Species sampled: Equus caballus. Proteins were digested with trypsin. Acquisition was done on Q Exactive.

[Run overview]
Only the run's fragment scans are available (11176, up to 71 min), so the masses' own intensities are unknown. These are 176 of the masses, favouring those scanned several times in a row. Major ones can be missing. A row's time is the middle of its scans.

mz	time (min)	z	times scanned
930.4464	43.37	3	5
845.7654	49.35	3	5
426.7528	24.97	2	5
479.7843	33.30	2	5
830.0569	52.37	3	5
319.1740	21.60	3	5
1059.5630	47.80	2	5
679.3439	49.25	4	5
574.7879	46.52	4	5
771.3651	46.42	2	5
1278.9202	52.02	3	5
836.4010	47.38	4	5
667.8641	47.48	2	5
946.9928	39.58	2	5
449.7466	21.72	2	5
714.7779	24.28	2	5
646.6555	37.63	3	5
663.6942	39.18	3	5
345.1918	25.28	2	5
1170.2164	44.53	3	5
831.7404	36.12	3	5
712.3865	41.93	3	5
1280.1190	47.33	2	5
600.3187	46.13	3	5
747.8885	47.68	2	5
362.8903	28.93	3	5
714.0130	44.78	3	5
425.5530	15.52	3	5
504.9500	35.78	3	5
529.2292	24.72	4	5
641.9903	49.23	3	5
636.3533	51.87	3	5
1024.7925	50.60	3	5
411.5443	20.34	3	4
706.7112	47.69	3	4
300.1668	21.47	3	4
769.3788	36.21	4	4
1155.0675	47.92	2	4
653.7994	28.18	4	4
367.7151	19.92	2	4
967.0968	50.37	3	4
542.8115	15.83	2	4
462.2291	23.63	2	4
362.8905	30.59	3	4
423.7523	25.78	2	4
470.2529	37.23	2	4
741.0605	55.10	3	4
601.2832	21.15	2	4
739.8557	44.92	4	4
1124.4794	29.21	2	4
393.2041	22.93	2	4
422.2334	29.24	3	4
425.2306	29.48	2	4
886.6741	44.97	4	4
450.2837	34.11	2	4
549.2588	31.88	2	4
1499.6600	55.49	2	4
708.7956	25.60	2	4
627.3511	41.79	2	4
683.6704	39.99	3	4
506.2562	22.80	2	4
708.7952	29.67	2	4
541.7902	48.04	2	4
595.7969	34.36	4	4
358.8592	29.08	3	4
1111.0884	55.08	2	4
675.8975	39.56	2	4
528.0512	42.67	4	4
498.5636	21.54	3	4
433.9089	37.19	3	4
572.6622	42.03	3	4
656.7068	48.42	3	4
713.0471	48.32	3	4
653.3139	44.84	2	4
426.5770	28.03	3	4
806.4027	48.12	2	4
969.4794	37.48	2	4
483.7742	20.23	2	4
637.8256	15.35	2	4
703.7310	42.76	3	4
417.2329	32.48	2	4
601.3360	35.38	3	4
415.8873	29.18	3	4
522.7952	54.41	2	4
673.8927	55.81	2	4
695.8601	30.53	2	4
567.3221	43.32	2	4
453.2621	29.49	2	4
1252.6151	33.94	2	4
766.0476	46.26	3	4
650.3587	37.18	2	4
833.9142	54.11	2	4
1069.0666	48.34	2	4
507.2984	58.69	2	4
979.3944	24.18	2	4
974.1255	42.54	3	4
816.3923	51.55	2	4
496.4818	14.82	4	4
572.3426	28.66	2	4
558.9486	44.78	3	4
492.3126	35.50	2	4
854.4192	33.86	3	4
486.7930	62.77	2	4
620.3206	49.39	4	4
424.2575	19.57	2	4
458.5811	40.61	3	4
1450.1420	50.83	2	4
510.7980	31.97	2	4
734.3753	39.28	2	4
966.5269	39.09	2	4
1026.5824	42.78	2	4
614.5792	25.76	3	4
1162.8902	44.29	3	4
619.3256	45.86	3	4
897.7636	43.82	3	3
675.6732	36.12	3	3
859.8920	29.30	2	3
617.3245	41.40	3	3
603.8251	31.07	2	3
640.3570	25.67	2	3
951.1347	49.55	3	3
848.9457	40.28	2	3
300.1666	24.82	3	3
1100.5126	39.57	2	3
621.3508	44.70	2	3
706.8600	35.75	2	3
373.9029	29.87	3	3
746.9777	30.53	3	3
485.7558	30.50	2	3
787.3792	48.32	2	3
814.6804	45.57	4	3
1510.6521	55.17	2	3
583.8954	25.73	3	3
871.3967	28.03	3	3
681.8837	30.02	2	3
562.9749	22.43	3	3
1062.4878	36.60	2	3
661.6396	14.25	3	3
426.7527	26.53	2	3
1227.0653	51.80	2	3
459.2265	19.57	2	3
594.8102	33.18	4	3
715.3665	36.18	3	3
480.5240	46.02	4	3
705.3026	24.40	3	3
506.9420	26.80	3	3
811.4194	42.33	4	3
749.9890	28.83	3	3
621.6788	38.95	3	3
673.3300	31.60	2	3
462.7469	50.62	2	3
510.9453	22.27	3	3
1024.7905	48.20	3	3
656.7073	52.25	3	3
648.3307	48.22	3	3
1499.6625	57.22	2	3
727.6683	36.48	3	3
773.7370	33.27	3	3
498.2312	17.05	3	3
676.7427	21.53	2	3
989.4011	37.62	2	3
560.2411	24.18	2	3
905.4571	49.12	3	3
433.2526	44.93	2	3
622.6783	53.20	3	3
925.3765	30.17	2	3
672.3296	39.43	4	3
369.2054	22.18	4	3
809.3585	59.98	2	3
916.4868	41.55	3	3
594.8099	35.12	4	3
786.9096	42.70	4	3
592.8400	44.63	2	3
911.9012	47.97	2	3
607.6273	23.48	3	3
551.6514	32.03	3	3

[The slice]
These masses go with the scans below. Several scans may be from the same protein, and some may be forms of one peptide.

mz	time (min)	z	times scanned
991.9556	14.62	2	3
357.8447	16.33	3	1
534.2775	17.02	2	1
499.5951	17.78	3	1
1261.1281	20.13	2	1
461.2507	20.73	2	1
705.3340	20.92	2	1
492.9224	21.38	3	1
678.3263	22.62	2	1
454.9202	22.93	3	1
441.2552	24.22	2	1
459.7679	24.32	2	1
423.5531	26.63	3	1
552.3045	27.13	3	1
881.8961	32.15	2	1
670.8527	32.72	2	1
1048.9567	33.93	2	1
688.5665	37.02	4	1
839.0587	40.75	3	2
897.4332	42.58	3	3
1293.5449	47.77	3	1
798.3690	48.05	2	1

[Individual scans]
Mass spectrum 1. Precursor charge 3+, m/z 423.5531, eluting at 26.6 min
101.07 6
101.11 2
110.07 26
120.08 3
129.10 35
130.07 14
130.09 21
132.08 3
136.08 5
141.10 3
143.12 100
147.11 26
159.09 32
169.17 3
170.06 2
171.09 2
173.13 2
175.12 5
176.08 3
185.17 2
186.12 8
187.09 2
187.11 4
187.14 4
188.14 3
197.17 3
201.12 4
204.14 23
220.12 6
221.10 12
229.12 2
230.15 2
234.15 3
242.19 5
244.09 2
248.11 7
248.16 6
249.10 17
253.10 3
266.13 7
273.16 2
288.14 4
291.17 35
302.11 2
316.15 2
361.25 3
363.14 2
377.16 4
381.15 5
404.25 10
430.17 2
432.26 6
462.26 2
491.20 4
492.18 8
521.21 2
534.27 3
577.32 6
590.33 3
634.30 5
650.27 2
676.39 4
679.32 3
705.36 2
Assignments: 101.07 immonium Q; 101.11 immonium K; 110.07 immonium H; 129.10 y1-H2O; 130.09 y1-NH3; 143.12 a1; 147.11 y1; 159.09 immonium W; 173.13 internal-LS-CO; 186.12 y2-H2O; 187.11 y2-NH3; 201.12 internal-LS; 204.14 y2; 244.09 internal-QD; 266.13 internal-QH; 273.16 y3-H2O; 291.17 y3; 302.11 internal-DW; 381.15 internal-HQD; 404.25 y4; 430.17 internal-QDW; 590.33 y5; 679.32 b5; 705.36 y6
Best match: [+57.0215]-IQHQDWLSGK (prob. 0.60); alternatively IQH[+57.0215]QDWLSGK (prob. 0.15)
Too few site-determining ions to place the modification firmly.

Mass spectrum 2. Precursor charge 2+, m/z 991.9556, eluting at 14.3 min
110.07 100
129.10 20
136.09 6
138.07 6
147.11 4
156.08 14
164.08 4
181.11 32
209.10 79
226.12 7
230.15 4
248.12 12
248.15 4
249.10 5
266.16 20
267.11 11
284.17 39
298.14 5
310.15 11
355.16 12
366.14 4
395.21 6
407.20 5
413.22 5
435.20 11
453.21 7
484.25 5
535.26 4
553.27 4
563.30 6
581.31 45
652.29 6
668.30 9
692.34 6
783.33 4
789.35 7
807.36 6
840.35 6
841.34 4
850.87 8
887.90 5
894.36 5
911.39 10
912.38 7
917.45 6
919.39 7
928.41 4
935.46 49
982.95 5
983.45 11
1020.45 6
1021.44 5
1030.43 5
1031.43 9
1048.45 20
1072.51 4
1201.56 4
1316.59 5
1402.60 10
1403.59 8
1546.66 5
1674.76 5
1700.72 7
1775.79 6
Assignments: 110.07 immonium H; 129.10 y1-H2O; 147.11 y1; 181.11 a2; 209.10 b2; 226.12 internal-PQ; 230.15 internal-TK; 249.10 internal-EH-H2O; 266.16 y2-H2O; 267.11 internal-EH; 284.17 y2; 298.14 internal-EPA; 310.15 b3; 355.16 internal-PQE; 395.21 y3-H2O; 413.22 y3; 435.20 internal-PAEH; 484.25 y4; 535.26 b5-H2O; 553.27 b5; 563.30 y5-H2O; 581.31 y5; 652.29 internal-PQEPAE; 668.30 b6; 692.34 y6-H2O; 887.90 y15^2; 894.36 b8-NH3; 911.39 b8; 917.45 y8-H2O; 935.46 y8; 982.95 parent-H2O^2; 983.45 parent-NH3^2; 1020.45 a9; 1030.43 b9-H2O; 1031.43 b9-NH3; 1048.45 b9; 1072.51 y9; 1201.56 y10; 1402.60 b12
Best match: HATKDDNEHPQEPAEHK (prob. 0.99)

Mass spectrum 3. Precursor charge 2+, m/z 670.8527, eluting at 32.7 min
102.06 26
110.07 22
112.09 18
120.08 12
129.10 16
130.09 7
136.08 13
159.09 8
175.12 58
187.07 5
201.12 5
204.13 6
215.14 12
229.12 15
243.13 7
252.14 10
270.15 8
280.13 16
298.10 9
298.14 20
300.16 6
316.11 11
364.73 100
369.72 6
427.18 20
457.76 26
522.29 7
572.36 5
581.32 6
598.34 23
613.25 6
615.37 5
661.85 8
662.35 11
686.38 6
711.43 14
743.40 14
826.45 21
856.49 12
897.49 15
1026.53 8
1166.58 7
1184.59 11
Assignments: -
Best match: unassigned

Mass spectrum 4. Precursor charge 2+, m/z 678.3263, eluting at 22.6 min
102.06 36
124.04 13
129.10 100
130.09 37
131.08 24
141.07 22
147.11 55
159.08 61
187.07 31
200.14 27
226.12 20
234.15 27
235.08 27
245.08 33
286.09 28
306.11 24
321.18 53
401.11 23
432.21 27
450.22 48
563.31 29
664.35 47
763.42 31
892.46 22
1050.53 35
Assignments: 102.06 immonium E; 129.10 y1-H2O; 130.09 y1-NH3; 131.08 a2; 141.07 b2-H2O; 147.11 y1; 159.08 b2; 234.15 y2; 235.08 internal-M[+15.9949]S; 306.11 b3; 321.18 y3; 432.21 y4-H2O; 450.22 y4; 563.31 y5; 664.35 y6; 763.42 y7; 892.46 y8; 1050.53 y10
Best match: TGM[+15.9949]SAEVTIESSK (prob. 0.99)

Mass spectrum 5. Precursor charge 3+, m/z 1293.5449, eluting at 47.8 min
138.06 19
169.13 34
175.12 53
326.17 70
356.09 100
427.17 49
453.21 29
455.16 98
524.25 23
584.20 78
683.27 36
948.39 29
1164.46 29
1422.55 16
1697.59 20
Assignments: 175.12 y1; 326.17 internal-PVE; 356.09 b3; 427.17 a4; 453.21 y3; 455.16 b4; 524.25 y4; 584.20 b5; 683.27 b6; 948.39 y7; 1164.46 y9; 1422.55 y11
Best match: C[+39.9949]DPVEVELDNQVVTASQSNIC[+57.0215]DEESETC[+57.0215]YAYDR (prob. 0.40)

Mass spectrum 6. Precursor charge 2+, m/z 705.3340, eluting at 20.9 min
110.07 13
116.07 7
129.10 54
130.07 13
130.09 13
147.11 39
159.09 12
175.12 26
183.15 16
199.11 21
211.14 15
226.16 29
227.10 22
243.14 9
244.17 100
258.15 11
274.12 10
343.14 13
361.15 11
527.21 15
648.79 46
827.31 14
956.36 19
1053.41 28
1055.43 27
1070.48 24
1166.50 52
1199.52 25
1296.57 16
Assignments: 129.10 y1-H2O; 130.09 y1-NH3; 147.11 y1; 183.15 a2; 199.11 internal-PE-CO; 211.14 b2; 226.16 y2-H2O; 227.10 internal-PE; 244.17 y2; 648.79 y11^2; 1070.48 y9; 1166.50 b10; 1199.52 y10; 1296.57 y11
Best match: LPEC[+57.0215]EAVC[+57.0215]GKPK, carrying a sodium ion in place of a proton (+21.982 Da) at an undetermined site (prob. 0.40)

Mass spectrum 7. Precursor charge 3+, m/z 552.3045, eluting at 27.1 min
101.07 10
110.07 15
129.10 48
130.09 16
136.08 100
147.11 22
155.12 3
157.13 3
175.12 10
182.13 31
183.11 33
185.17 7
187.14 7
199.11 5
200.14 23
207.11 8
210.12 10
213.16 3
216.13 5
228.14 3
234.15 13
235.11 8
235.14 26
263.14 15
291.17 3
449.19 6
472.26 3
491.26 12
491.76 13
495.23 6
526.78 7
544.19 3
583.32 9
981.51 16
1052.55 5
Assignments: 101.07 a1; 110.07 immonium H; 129.10 y1-H2O; 130.09 y1-NH3; 136.08 immonium Y; 147.11 y1; 185.17 internal-VL-CO; 200.14 a2; 210.12 b2-H2O; 213.16 internal-VL; 216.13 y2-H2O; 228.14 b2; 234.15 y2; 235.14 internal-VY-CO; 263.14 internal-VY; 472.26 b4-H2O; 491.26 y8^2; 491.76 y8^2 isotope; 526.78 y9^2; 583.32 y10^2; 981.51 y8; 1052.55 y9
Best match: QVYVLAPHRDELSK (prob. 0.90)

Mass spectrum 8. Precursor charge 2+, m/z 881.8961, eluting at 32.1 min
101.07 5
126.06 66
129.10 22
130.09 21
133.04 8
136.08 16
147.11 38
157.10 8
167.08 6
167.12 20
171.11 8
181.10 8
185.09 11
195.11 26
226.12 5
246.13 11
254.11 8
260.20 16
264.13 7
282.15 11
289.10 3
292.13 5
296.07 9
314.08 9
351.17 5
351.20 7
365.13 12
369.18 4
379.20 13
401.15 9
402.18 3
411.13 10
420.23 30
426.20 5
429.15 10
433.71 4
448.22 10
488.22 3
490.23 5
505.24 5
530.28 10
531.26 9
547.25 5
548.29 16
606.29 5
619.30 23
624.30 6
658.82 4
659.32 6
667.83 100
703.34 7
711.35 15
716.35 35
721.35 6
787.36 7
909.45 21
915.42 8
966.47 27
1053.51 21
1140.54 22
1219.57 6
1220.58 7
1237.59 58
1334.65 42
Assignments: -
Best match: not identified

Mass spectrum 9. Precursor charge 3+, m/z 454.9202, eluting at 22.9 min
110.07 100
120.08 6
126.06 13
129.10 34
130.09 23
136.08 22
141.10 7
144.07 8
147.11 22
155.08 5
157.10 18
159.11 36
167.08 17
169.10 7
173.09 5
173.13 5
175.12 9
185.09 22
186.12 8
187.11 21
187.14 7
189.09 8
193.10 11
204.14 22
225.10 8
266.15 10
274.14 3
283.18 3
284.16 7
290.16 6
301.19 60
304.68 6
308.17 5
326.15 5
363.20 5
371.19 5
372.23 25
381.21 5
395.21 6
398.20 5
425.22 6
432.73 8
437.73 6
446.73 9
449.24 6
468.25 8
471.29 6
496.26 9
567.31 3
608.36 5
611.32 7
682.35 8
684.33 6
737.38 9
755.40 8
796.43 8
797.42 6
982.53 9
Assignments: 110.07 immonium H; 129.10 y1-H2O; 130.09 y1-NH3; 141.10 internal-AP-CO; 147.11 y1; 155.08 internal-PG; 157.10 internal-PS-CO; 167.08 internal-PS-H2O; 169.10 internal-AP; 185.09 internal-PS; 186.12 y2-H2O; 187.11 y2-NH3; 189.09 internal-TS; 204.14 y2; 225.10 internal-SH; 274.14 internal-SVS; 283.18 y3-H2O; 284.16 y3-NH3; 301.19 y3; 304.68 y6^2; 308.17 internal-HVA; 326.15 internal-TSH; 363.20 b4-H2O; 371.19 internal-PSVS; 372.23 y4; 381.21 b4; 395.21 internal-SHVA; 425.22 internal-VTSH; 437.73 b9-H2O^2; 446.73 b9^2; 449.24 parent-NH3^3; 468.25 b5; 471.29 y5; 567.31 b6; 608.36 y6; 737.38 b8-H2O; 755.40 b8; 796.43 y8; 982.53 y10
Best match: PPSVSVTSHVAPGK (prob. 0.98)

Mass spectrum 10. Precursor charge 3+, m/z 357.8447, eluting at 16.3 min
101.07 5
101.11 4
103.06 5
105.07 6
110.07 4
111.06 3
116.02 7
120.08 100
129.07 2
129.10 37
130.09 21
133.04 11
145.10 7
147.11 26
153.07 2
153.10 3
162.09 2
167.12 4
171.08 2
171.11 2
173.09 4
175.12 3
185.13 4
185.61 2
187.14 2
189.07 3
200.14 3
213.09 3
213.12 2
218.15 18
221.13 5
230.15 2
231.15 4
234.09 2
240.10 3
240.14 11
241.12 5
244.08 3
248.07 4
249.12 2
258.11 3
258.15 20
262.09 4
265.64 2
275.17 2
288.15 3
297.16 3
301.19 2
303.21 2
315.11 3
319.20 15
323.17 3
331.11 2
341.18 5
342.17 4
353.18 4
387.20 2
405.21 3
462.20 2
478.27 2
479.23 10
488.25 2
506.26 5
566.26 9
Assignments: 101.11 a1; 120.08 immonium F; 129.10 y1-H2O; 130.09 y1-NH3; 133.04 immonium C(cam); 145.10 internal-TA-CO; 147.11 y1; 173.09 internal-TA; 200.14 y2-H2O; 218.15 y2; 221.13 internal-TF-CO; 230.15 a2; 234.09 internal-C[+57.0215]T-CO; 240.14 b2-H2O; 241.12 b2-NH3; 244.08 internal-C[+57.0215]T-H2O; 248.07 internal-SC[+57.0215]; 249.12 internal-TF; 258.15 b2; 262.09 internal-C[+57.0215]T; 288.15 b5-H2O^2; 301.19 y3-H2O; 319.20 y3; 341.18 b3-H2O; 342.17 b3-NH3; 462.20 y4-NH3; 478.27 a4; 479.23 y4; 488.25 b4-H2O; 506.26 b4; 566.26 y5
Best match: KETFSC[+57.0215]TAK (prob. 0.99)

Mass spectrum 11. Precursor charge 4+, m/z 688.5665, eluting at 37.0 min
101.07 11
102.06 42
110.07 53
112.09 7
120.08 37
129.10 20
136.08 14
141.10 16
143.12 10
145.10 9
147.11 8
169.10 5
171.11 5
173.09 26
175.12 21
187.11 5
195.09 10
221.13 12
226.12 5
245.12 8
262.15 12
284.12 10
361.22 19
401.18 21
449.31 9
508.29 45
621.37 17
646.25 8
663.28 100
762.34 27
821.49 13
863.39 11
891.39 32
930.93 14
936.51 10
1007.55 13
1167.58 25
Assignments: 102.06 immonium E; 110.07 immonium H; 112.09 immonium R-NH3; 120.08 immonium F; 141.10 internal-PA-CO; 169.10 internal-PA; 175.12 y1; 187.11 internal-VS; 195.09 internal-GH; 245.12 y2-NH3; 262.15 y2; 284.12 internal-PAD; 361.22 y3; 401.18 b3; 508.29 y4; 621.37 y5; 646.25 b5-NH3; 663.28 b5; 762.34 b6; 821.49 y7; 863.39 a7; 891.39 b7; 930.93 y17^2; 936.51 y8; 1007.55 y9; 1167.58 y10
Best match: REDFDVEPADSEGHC[+57.0215]ADSLIFVSR (prob. 0.99)

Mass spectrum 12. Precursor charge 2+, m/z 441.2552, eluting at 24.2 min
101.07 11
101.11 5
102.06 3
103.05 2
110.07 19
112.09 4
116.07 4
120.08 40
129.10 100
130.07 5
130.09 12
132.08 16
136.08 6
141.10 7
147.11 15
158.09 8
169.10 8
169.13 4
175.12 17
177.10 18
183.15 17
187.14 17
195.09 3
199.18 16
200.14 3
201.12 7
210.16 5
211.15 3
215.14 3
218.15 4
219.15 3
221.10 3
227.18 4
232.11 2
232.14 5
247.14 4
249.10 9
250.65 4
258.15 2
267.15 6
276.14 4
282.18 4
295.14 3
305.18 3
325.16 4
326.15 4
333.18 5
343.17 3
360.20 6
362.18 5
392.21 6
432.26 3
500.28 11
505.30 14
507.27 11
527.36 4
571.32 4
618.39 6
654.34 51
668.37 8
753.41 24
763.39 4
Assignments: 101.07 immonium Q; 101.11 a1; 112.09 immonium R-NH3; 120.08 immonium F; 158.09 y1-NH3; 175.12 y1; 210.16 b2-H2O; 211.15 b2-NH3; 232.14 y2; 343.17 y3-NH3; 360.20 y3; 507.27 y4; 654.34 y5; 753.41 y6
Best match: KVFFQGR (prob. 0.99)

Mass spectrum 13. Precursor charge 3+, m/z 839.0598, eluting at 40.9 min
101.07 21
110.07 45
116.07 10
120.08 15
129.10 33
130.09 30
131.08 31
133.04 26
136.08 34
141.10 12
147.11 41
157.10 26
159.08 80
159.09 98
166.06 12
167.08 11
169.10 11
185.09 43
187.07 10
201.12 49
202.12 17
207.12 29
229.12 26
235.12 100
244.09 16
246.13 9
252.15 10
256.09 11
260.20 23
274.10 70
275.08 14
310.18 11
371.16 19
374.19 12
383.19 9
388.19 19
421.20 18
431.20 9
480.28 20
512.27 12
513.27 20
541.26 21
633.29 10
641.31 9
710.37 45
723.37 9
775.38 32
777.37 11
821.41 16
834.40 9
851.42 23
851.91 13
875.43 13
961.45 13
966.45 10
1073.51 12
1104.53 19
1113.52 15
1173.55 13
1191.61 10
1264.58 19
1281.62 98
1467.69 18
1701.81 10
Assignments: 101.07 immonium Q; 110.07 immonium H; 120.08 immonium F; 129.10 y1-H2O; 130.09 y1-NH3; 131.08 a2; 136.08 immonium Y; 141.10 internal-PA-CO; 147.11 y1; 157.10 internal-PS-CO; 159.08 b2; 159.09 immonium W; 167.08 internal-PS-H2O; 169.10 internal-PA; 185.09 internal-PS; 187.07 internal-GE; 207.12 internal-PH-CO; 235.12 internal-PH; 244.09 internal-DQ; 256.09 b3-H2O; 260.20 y2; 274.10 b3; 371.16 b4; 421.20 internal-PHW; 431.20 internal-PAFD; 480.28 y4; 541.26 internal-PSGEGL; 641.31 y11^2; 723.37 y6; 834.40 y7-NH3; 966.45 y8; 1113.52 y9; 1281.62 y11; 1467.69 y12; 1701.81 y14
Best match: TGDPSGEGLPHWPAFDQNEGYLK (prob. 0.99)
Likely co-fragmented peptide: DLLFRDDTQC[+57.0215]LANLQPTTTYK, 3+, precursor 838.42. Ions: 229.12 b2; 310.18 y2; 512.27 y4; 710.37 y6; 875.43 b7; 1104.53 b9

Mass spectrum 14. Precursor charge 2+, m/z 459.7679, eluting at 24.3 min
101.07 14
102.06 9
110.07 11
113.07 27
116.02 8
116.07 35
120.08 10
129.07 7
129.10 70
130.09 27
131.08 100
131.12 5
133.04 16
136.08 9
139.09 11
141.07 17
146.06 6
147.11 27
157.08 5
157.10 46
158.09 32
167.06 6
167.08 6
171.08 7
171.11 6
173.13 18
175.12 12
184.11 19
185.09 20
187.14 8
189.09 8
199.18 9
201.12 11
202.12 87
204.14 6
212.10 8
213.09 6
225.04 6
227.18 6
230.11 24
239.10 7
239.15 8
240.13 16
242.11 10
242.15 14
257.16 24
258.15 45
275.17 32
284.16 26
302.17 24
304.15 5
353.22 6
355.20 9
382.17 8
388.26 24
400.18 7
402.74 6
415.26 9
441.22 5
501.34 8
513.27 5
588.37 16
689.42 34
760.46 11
Assignments: 101.07 immonium Q; 129.10 y1-H2O; 130.09 y1-NH3; 131.08 a1; 147.11 y1; 171.08 internal-TS-H2O; 173.13 internal-SL-CO; 189.09 internal-TS; 199.18 internal-LL-CO; 201.12 internal-SL; 202.12 a2; 212.10 b2-H2O; 227.18 internal-LL; 230.11 b2; 242.15 internal-LQ; 257.16 y2-H2O; 258.15 y2-NH3; 275.17 y2; 284.16 internal-TSL-H2O; 302.17 internal-TSL; 388.26 y3; 400.18 b4-H2O; 415.26 internal-TSLL; 501.34 y4; 513.27 b5-H2O; 588.37 y5; 689.42 y6; 760.46 y7
Best match: [+57.0215]-TATSLLQK (prob. 0.90)

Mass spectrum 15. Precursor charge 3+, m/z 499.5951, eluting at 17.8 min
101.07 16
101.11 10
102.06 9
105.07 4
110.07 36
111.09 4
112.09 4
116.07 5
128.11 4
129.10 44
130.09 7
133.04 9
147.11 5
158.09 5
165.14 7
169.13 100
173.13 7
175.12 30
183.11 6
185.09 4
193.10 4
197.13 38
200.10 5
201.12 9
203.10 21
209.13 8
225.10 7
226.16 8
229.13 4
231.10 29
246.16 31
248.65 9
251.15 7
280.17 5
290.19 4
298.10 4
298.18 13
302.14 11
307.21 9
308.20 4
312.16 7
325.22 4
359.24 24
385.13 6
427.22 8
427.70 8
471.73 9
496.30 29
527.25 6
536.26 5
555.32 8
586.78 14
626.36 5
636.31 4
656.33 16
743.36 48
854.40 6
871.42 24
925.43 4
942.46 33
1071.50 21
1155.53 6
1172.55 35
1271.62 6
Assignments: 101.07 immonium Q; 101.11 a1; 102.06 immonium E; 105.07 b2-NH3^2; 110.07 immonium H; 112.09 immonium R-NH3; 133.04 immonium C(cam); 158.09 y1-NH3; 169.13 internal-PV-CO; 173.13 internal-VT-CO; 175.12 y1; 183.11 internal-VT-H2O; 197.13 internal-PV; 200.10 internal-AQ; 201.12 internal-VT; 203.10 internal-TE-CO; 209.13 b2-NH3; 226.16 b2; 229.13 y2-NH3; 231.10 internal-TE; 246.16 y2; 248.65 y4^2; 251.15 internal-HL; 280.17 internal-PVT-H2O; 298.10 internal-C[+57.0215]H; 298.18 internal-PVT; 302.14 internal-TEA; 307.21 b3-H2O; 308.20 b3-NH3; 325.22 b3; 359.24 y3; 385.13 internal-SC[+57.0215]H; 427.22 internal-PVTE; 427.70 y7-NH3^2; 471.73 y8^2; 496.30 y4; 527.25 y9-H2O^2; 536.26 y9^2; 555.32 b5; 586.78 y10^2; 626.36 b6; 636.31 y11^2; 656.33 y5; 743.36 y6; 854.40 y7-NH3; 871.42 y7; 925.43 y8-NH3; 942.46 y8; 1071.50 y9; 1155.53 y10-NH3; 1172.55 y10; 1271.62 y11
Best match: KPVTEAQSC[+57.0215]HLAR (prob. 0.99)

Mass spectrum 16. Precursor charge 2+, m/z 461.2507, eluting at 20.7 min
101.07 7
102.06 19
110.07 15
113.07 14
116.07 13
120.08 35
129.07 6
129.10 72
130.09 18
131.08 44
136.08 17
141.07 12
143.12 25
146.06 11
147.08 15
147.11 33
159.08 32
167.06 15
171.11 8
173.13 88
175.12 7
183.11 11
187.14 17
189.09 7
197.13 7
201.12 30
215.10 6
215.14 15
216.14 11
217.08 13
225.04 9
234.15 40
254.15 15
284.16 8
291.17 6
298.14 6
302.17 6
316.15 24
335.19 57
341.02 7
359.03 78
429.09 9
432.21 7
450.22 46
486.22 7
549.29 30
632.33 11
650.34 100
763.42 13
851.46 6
Assignments: -
Best match: no reliable match

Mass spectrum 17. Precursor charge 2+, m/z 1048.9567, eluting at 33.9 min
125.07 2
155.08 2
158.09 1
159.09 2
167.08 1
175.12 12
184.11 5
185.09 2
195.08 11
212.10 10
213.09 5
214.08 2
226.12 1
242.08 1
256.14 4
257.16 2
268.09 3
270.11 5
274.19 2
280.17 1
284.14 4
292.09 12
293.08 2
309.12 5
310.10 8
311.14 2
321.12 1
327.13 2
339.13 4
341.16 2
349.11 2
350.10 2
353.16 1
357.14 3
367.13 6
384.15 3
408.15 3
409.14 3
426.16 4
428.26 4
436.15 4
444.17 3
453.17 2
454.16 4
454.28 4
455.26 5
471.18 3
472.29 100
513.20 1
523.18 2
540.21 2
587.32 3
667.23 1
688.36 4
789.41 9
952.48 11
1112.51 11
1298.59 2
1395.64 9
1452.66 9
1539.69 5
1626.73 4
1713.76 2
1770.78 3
Assignments: 155.08 internal-GP; 158.09 y1-NH3; 159.09 immonium W; 175.12 y1; 184.11 a2; 185.09 internal-PD-CO; 195.08 b2-NH3; 212.10 b2; 213.09 internal-PD; 256.14 internal-PW-CO; 257.16 y2-NH3; 270.11 internal-PDG; 274.19 y2; 284.14 internal-PW; 309.12 b3-H2O; 310.10 b3-NH3; 327.13 b3; 341.16 internal-GPW; 357.14 internal-PDGS; 367.13 b4-NH3; 384.15 b4; 444.17 internal-PWC[+57.0215]; 453.17 b5-H2O; 454.16 b5-NH3; 454.28 y4-H2O; 455.26 y4-NH3; 471.18 b5; 472.29 y4; 540.21 b6-H2O; 587.32 y5; 688.36 y6; 789.41 y7; 952.48 y8; 1112.51 y9; 1298.59 y10; 1395.64 y11; 1452.66 y12; 1539.69 y13; 1626.73 y14; 1713.76 y15; 1770.78 y16
Best match: NPDGSSSGPWC[+57.0215]YTTDPTVR (prob. 0.99)

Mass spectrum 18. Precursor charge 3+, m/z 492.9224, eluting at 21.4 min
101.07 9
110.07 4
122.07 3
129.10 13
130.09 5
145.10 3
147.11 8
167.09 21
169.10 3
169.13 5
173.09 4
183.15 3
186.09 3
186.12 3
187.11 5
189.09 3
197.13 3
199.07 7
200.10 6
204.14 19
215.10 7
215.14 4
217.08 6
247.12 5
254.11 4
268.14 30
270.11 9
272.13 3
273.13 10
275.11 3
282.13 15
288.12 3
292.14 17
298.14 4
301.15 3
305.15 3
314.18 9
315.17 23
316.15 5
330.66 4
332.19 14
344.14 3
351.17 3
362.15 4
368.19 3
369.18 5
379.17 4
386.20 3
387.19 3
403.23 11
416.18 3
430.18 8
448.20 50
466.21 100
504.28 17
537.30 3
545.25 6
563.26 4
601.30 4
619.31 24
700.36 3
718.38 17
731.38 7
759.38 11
Assignments: 101.07 immonium Q; 110.07 immonium H; 129.10 y1-H2O; 130.09 y1-NH3; 145.10 internal-TA-CO; 147.11 y1; 167.09 a2; 169.13 internal-PV-CO; 173.09 internal-TA; 186.09 internal-QG; 186.12 y2-H2O; 187.11 y2-NH3; 189.09 internal-DT-CO; 197.13 internal-PV; 199.07 internal-DT-H2O; 200.10 internal-AQ; 204.14 y2; 215.10 internal-VD; 217.08 internal-DT; 254.11 internal-PSS-H2O; 270.11 internal-DTA-H2O; 272.13 internal-PSS; 273.13 b6-H2O^2; 282.13 b6^2; 288.12 internal-DTA; 292.14 b3; 298.14 internal-VDT-H2O; 301.15 y6-H2O^2; 314.18 y3-H2O; 315.17 y3-NH3; 316.15 internal-VDT; 330.66 b7^2; 332.19 y3; 369.18 internal-PSSP; 379.17 b4; 386.20 y4-NH3; 387.19 internal-VDTA; 403.23 y4; 416.18 internal-DTAQ; 448.20 b5-H2O; 466.21 b5; 504.28 y5; 545.25 b6-H2O; 563.26 b6; 601.30 y6-H2O; 619.31 y6; 700.36 y7-H2O; 718.38 y7; 731.38 a8; 759.38 b8
Best match: GHPSSPPVVDTAQGK (prob. 0.99)

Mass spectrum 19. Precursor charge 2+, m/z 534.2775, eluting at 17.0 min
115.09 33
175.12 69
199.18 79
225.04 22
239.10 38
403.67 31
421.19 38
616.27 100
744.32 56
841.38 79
Assignments: 175.12 y1; 199.18 a2; 421.19 y7^2; 616.27 y5; 744.32 y6; 841.38 y7
Best match: IIPQGSC[+57.0215]HR (prob. 0.99)

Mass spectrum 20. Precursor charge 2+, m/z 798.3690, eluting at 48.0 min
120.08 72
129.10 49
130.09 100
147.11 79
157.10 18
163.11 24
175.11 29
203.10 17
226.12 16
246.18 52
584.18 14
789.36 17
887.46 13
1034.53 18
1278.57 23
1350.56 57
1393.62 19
Assignments: 120.08 immonium F; 129.10 y1-H2O; 130.09 y1-NH3; 147.11 y1; 175.11 a2; 203.10 b2; 246.18 y2; 789.36 parent-H2O^2; 887.46 y7; 1034.53 y8; 1350.56 b11; 1393.62 y11
Best match: TTDEDFPLFFDVK plus a sodium ion in place of a proton (+21.982 Da), site not determined (prob. 0.40)

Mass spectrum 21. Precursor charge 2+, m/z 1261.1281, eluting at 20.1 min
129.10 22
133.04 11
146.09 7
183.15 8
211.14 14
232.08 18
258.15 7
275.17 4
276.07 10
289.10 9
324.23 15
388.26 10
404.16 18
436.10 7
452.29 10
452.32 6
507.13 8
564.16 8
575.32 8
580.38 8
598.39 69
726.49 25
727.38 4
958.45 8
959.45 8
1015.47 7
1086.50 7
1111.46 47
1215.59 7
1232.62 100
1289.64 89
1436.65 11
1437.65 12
Assignments: 129.10 y1-H2O; 258.15 b2; 1215.59 b13-NH3; 1232.62 b13; 1289.64 b14
Best match: KESNLTSTLSGGGGGAAADSLGGKEEK (prob. 0.60)

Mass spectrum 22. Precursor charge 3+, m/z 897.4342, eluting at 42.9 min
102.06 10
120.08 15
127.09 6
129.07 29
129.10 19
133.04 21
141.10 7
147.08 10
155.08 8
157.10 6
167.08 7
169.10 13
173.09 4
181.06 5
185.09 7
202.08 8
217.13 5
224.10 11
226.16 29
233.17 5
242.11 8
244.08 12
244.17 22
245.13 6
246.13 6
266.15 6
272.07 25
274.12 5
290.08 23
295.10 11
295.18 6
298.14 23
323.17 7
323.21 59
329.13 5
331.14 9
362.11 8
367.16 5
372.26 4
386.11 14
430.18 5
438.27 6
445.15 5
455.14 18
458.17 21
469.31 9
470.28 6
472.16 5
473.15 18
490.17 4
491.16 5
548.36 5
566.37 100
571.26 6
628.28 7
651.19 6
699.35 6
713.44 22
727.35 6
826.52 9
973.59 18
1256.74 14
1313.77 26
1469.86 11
Assignments: 102.06 a1; 120.08 immonium F; 127.09 internal-GP-CO; 129.10 y1-H2O; 133.04 immonium C(cam); 141.10 internal-PA-CO; 155.08 internal-GP; 157.10 internal-GV; 167.08 internal-PS-H2O; 169.10 internal-PA; 185.09 internal-PS; 202.08 internal-NS; 217.13 internal-FP-CO; 224.10 internal-GPS-H2O; 226.16 y2-H2O; 242.11 internal-GPS; 244.17 y2; 245.13 internal-FP; 246.13 internal-C[+57.0215]L-CO; 272.07 b2-H2O; 274.12 internal-C[+57.0215]L; 290.08 b2; 298.14 internal-PAE; 323.21 internal-PPK; 329.13 internal-C[+57.0215]PA; 331.14 internal-C[+57.0215]LG; 362.11 internal-C[+57.0215]NS; 372.26 y3; 386.11 b3-H2O; 458.17 internal-C[+57.0215]PAE; 469.31 y4; 470.28 internal-FPPK; 473.15 b4-H2O; 491.16 b4; 566.37 y5; 571.26 internal-PAEC[+57.0215]L; 628.28 internal-PAEC[+57.0215]LG; 651.19 b5; 713.44 y6; 826.52 y7; 973.59 y8; 1256.74 y11; 1313.77 y12; 1469.86 y14
Best match: EC[+57.0215]NSC[+57.0215]PAEC[+57.0215]LGVGPSVFIFPPKPK (prob. 0.75)

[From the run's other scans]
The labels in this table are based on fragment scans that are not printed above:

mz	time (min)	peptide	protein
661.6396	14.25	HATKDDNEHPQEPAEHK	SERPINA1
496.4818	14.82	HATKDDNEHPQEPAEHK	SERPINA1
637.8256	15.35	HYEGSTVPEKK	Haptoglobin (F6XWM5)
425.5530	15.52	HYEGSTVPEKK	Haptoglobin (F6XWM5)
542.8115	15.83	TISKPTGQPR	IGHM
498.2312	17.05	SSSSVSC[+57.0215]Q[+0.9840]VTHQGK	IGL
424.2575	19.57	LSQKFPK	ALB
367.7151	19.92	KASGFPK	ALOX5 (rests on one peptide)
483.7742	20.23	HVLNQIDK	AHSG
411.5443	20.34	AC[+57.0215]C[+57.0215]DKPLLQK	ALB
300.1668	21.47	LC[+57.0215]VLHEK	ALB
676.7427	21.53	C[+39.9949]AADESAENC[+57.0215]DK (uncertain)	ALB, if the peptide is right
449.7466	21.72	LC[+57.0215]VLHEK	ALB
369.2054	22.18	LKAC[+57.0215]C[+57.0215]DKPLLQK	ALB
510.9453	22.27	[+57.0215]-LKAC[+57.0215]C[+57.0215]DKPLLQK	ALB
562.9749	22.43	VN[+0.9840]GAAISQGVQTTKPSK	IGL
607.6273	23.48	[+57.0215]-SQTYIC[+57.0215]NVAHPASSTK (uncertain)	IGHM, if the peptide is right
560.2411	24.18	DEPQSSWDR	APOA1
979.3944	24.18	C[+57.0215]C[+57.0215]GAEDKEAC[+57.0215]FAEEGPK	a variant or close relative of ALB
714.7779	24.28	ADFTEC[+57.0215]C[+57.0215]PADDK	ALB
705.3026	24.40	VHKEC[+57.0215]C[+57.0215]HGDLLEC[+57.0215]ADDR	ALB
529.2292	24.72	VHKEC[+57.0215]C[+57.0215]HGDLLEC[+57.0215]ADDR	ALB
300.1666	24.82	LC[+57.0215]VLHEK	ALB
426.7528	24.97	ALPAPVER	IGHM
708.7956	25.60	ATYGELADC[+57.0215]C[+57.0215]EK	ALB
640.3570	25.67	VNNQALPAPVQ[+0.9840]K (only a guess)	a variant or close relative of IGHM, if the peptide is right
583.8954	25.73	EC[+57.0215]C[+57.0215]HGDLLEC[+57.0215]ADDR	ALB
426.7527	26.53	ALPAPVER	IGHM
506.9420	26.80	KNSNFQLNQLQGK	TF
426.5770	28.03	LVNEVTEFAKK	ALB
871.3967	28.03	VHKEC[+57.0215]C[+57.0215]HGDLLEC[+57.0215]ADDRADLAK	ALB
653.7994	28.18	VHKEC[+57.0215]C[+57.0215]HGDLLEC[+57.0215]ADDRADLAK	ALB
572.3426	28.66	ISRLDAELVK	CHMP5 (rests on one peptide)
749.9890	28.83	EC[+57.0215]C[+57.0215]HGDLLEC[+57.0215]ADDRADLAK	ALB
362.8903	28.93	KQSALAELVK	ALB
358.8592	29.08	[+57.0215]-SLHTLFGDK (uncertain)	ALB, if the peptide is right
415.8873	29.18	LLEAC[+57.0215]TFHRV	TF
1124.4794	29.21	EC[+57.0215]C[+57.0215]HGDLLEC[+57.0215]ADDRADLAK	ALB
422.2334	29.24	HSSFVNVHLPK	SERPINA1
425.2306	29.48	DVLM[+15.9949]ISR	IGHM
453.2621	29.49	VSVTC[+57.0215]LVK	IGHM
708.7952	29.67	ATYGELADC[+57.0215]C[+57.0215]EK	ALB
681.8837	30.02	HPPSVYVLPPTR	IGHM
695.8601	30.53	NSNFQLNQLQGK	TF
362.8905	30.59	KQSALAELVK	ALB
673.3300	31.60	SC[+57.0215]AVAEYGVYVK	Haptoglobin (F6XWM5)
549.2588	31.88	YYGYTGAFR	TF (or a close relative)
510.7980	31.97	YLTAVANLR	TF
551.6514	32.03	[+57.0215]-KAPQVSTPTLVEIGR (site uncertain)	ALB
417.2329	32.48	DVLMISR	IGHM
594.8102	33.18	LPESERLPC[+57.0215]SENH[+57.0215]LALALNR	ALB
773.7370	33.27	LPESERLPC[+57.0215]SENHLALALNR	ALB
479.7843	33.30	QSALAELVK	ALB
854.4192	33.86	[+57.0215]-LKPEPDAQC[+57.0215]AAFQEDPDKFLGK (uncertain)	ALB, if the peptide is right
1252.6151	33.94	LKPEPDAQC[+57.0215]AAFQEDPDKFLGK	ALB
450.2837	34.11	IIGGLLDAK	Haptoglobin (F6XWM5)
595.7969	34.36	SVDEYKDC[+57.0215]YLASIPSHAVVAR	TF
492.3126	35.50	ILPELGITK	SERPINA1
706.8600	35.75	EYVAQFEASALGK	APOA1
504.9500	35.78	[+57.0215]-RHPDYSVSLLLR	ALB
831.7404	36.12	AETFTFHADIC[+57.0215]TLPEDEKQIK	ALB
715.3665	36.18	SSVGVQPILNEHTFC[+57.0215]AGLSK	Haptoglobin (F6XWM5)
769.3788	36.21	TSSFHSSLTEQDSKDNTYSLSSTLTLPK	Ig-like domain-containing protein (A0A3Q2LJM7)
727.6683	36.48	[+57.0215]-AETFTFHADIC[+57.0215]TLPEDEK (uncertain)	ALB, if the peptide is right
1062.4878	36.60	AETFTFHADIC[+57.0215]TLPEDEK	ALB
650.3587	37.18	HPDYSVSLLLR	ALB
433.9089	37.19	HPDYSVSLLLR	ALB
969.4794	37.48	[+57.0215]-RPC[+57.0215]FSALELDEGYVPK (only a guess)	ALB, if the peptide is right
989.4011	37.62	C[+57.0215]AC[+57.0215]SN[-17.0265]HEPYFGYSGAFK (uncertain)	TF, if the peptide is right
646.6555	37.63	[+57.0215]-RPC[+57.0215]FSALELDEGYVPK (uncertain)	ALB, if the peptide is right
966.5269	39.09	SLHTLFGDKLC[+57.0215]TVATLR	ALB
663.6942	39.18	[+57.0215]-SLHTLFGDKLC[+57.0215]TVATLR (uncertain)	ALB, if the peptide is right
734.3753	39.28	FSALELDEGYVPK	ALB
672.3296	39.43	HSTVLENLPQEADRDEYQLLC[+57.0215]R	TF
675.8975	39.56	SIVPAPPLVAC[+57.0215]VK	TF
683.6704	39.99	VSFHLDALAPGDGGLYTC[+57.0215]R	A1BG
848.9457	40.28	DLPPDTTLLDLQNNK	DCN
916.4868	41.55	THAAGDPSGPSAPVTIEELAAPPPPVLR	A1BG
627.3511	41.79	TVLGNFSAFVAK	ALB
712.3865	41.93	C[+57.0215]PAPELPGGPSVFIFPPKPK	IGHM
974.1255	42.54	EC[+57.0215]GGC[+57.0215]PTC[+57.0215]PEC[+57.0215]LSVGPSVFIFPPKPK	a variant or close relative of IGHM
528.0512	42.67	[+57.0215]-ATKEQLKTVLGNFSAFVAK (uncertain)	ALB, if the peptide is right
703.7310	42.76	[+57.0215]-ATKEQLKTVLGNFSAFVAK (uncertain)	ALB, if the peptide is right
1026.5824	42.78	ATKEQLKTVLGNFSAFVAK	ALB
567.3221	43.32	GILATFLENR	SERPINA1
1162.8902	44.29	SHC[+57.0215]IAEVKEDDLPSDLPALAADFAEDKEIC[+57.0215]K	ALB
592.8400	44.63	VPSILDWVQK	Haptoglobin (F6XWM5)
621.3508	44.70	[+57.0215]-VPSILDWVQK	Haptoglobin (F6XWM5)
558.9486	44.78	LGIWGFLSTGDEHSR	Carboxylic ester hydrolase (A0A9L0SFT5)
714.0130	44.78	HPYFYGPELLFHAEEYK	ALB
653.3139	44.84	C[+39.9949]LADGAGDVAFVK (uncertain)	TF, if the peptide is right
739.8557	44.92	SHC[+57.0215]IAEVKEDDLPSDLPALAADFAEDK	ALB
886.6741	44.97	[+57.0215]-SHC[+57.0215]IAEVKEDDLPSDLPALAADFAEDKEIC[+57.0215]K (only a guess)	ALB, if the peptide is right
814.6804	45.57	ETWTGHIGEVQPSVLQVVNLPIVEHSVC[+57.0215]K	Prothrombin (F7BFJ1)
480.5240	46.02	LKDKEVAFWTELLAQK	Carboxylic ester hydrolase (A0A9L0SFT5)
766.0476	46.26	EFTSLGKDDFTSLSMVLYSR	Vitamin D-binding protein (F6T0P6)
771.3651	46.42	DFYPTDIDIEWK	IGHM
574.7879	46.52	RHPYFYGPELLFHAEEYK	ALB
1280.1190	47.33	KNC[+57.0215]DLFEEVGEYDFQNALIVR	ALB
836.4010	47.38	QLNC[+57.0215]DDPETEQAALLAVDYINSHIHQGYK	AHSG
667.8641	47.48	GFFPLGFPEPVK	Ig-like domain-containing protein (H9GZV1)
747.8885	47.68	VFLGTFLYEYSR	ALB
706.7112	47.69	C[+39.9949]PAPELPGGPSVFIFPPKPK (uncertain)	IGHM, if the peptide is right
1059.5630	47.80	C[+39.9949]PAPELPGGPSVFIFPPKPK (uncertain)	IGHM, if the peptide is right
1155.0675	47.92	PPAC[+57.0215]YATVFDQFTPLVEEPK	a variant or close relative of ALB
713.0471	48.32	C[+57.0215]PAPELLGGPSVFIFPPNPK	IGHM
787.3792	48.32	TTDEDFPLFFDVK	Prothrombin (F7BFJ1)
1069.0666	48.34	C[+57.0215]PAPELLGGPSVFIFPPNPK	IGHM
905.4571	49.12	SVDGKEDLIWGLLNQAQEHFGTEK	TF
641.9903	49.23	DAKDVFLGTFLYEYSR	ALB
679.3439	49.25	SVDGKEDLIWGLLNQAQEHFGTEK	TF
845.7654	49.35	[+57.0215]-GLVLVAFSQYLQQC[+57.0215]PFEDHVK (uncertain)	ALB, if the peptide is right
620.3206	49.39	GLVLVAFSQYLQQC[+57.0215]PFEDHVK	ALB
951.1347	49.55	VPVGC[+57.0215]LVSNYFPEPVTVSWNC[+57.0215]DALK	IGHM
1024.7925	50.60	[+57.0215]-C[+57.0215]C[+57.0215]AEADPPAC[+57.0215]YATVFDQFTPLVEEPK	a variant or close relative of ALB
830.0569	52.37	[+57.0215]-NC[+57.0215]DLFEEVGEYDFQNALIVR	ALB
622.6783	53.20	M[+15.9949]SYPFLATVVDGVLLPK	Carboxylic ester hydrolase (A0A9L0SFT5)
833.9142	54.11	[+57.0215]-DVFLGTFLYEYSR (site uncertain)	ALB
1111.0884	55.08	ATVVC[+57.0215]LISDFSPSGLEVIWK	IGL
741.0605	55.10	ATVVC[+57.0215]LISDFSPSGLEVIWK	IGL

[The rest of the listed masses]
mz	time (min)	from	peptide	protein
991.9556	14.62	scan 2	HATKDDNEHPQEPAEHK	SERPINA1
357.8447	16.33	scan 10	KETFSC[+57.0215]TAK	Ig-like domain-containing protein (H9GZV1)
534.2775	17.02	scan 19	IIPQGSC[+57.0215]HR	CILP
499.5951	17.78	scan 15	KPVTEAQSC[+57.0215]HLAR	Transferrin (F6PKE1)
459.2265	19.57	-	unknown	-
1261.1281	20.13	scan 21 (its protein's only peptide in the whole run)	KESNLTSTLSGGGGGAAADSLGGKEEK (uncertain)	HOXC6, if the peptide is right (rests on one peptide)
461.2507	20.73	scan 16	unknown	-
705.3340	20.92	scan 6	LPEC[+57.0215]EAVC[+57.0215]GKPK with a sodium ion in place of a proton (+21.982 Da) (unlocalised) (only a guess)	Haptoglobin (F6XWM5), if the peptide is right
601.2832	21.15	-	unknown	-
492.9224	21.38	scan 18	GHPSSPPVVDTAQGK	Carboxylic ester hydrolase (A0A9L0SFT5)
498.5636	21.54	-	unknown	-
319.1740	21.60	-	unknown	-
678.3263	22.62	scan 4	TGM[+15.9949]SAEVTIESSK	A2M
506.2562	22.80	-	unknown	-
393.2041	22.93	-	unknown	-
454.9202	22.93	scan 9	PPSVSVTSHVAPGK	AZGP1
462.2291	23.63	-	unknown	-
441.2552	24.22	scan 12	KVFFQGR	G6PC1
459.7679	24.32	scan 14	[+57.0215]-TATSLLQK	Carboxylic ester hydrolase (A0A9L0SFT5)
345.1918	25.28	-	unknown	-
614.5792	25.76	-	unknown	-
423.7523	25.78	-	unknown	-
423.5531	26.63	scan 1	[+57.0215]-IQHQDWLSGK (uncertain)	IGHM, if the peptide is right
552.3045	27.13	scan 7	QVYVLAPHRDELSK	IGHM
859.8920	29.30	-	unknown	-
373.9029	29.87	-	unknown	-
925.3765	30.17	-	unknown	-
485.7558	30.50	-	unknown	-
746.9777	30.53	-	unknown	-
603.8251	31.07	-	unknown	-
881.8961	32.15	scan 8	unknown	-
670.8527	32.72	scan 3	unknown	-
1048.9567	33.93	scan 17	NPDGSSSGPWC[+57.0215]YTTDPTVR	Prothrombin (F7BFJ1)
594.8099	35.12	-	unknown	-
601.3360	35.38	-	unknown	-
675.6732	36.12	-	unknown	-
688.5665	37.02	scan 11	REDFDVEPADSEGHC[+57.0215]ADSLIFVSR	C1S
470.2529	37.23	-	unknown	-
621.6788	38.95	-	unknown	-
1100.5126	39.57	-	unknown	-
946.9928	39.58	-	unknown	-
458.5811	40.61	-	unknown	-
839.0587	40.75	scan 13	TGDPSGEGLPHWPAFDQNEGYLK	Carboxylic ester hydrolase (A0A9L0SFT5)
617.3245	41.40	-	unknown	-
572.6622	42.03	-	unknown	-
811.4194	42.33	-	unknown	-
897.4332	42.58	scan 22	EC[+57.0215]NSC[+57.0215]PAEC[+57.0215]LGVGPSVFIFPPKPK (uncertain)	-
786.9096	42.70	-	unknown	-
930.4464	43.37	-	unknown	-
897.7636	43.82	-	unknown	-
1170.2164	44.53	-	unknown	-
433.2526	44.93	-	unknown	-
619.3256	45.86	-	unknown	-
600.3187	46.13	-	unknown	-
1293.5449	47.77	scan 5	C[+39.9949]DPVEVELDNQVVTASQSNIC[+57.0215]DEESETC[+57.0215]YAYDR (only a guess)	Joining chain of multimeric IgA and IgM (A0A9L0RV55), if the peptide is right
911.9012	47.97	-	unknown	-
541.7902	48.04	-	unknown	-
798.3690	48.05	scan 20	TTDEDFPLFFDVK with a sodium ion in place of a proton (+21.982 Da); the site is not settled (only a guess)	Prothrombin (F7BFJ1), if the peptide is right
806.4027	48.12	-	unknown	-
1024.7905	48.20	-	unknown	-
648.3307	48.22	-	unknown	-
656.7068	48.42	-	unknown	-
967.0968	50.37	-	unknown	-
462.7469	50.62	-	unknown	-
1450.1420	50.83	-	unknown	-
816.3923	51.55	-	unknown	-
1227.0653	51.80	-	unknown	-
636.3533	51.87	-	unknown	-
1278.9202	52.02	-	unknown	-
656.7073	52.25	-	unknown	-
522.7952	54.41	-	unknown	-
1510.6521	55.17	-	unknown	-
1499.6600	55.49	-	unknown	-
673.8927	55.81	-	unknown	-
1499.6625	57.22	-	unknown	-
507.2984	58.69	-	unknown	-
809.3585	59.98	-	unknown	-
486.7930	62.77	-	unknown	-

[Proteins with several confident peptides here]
- Scans 13, 14 and 18: 3 peptides of Carboxylic ester hydrolase (LOC100050685, A0A9L0SFT5). These scans cover residues 19-33, 363-370 and 492-514 of its 550 residues.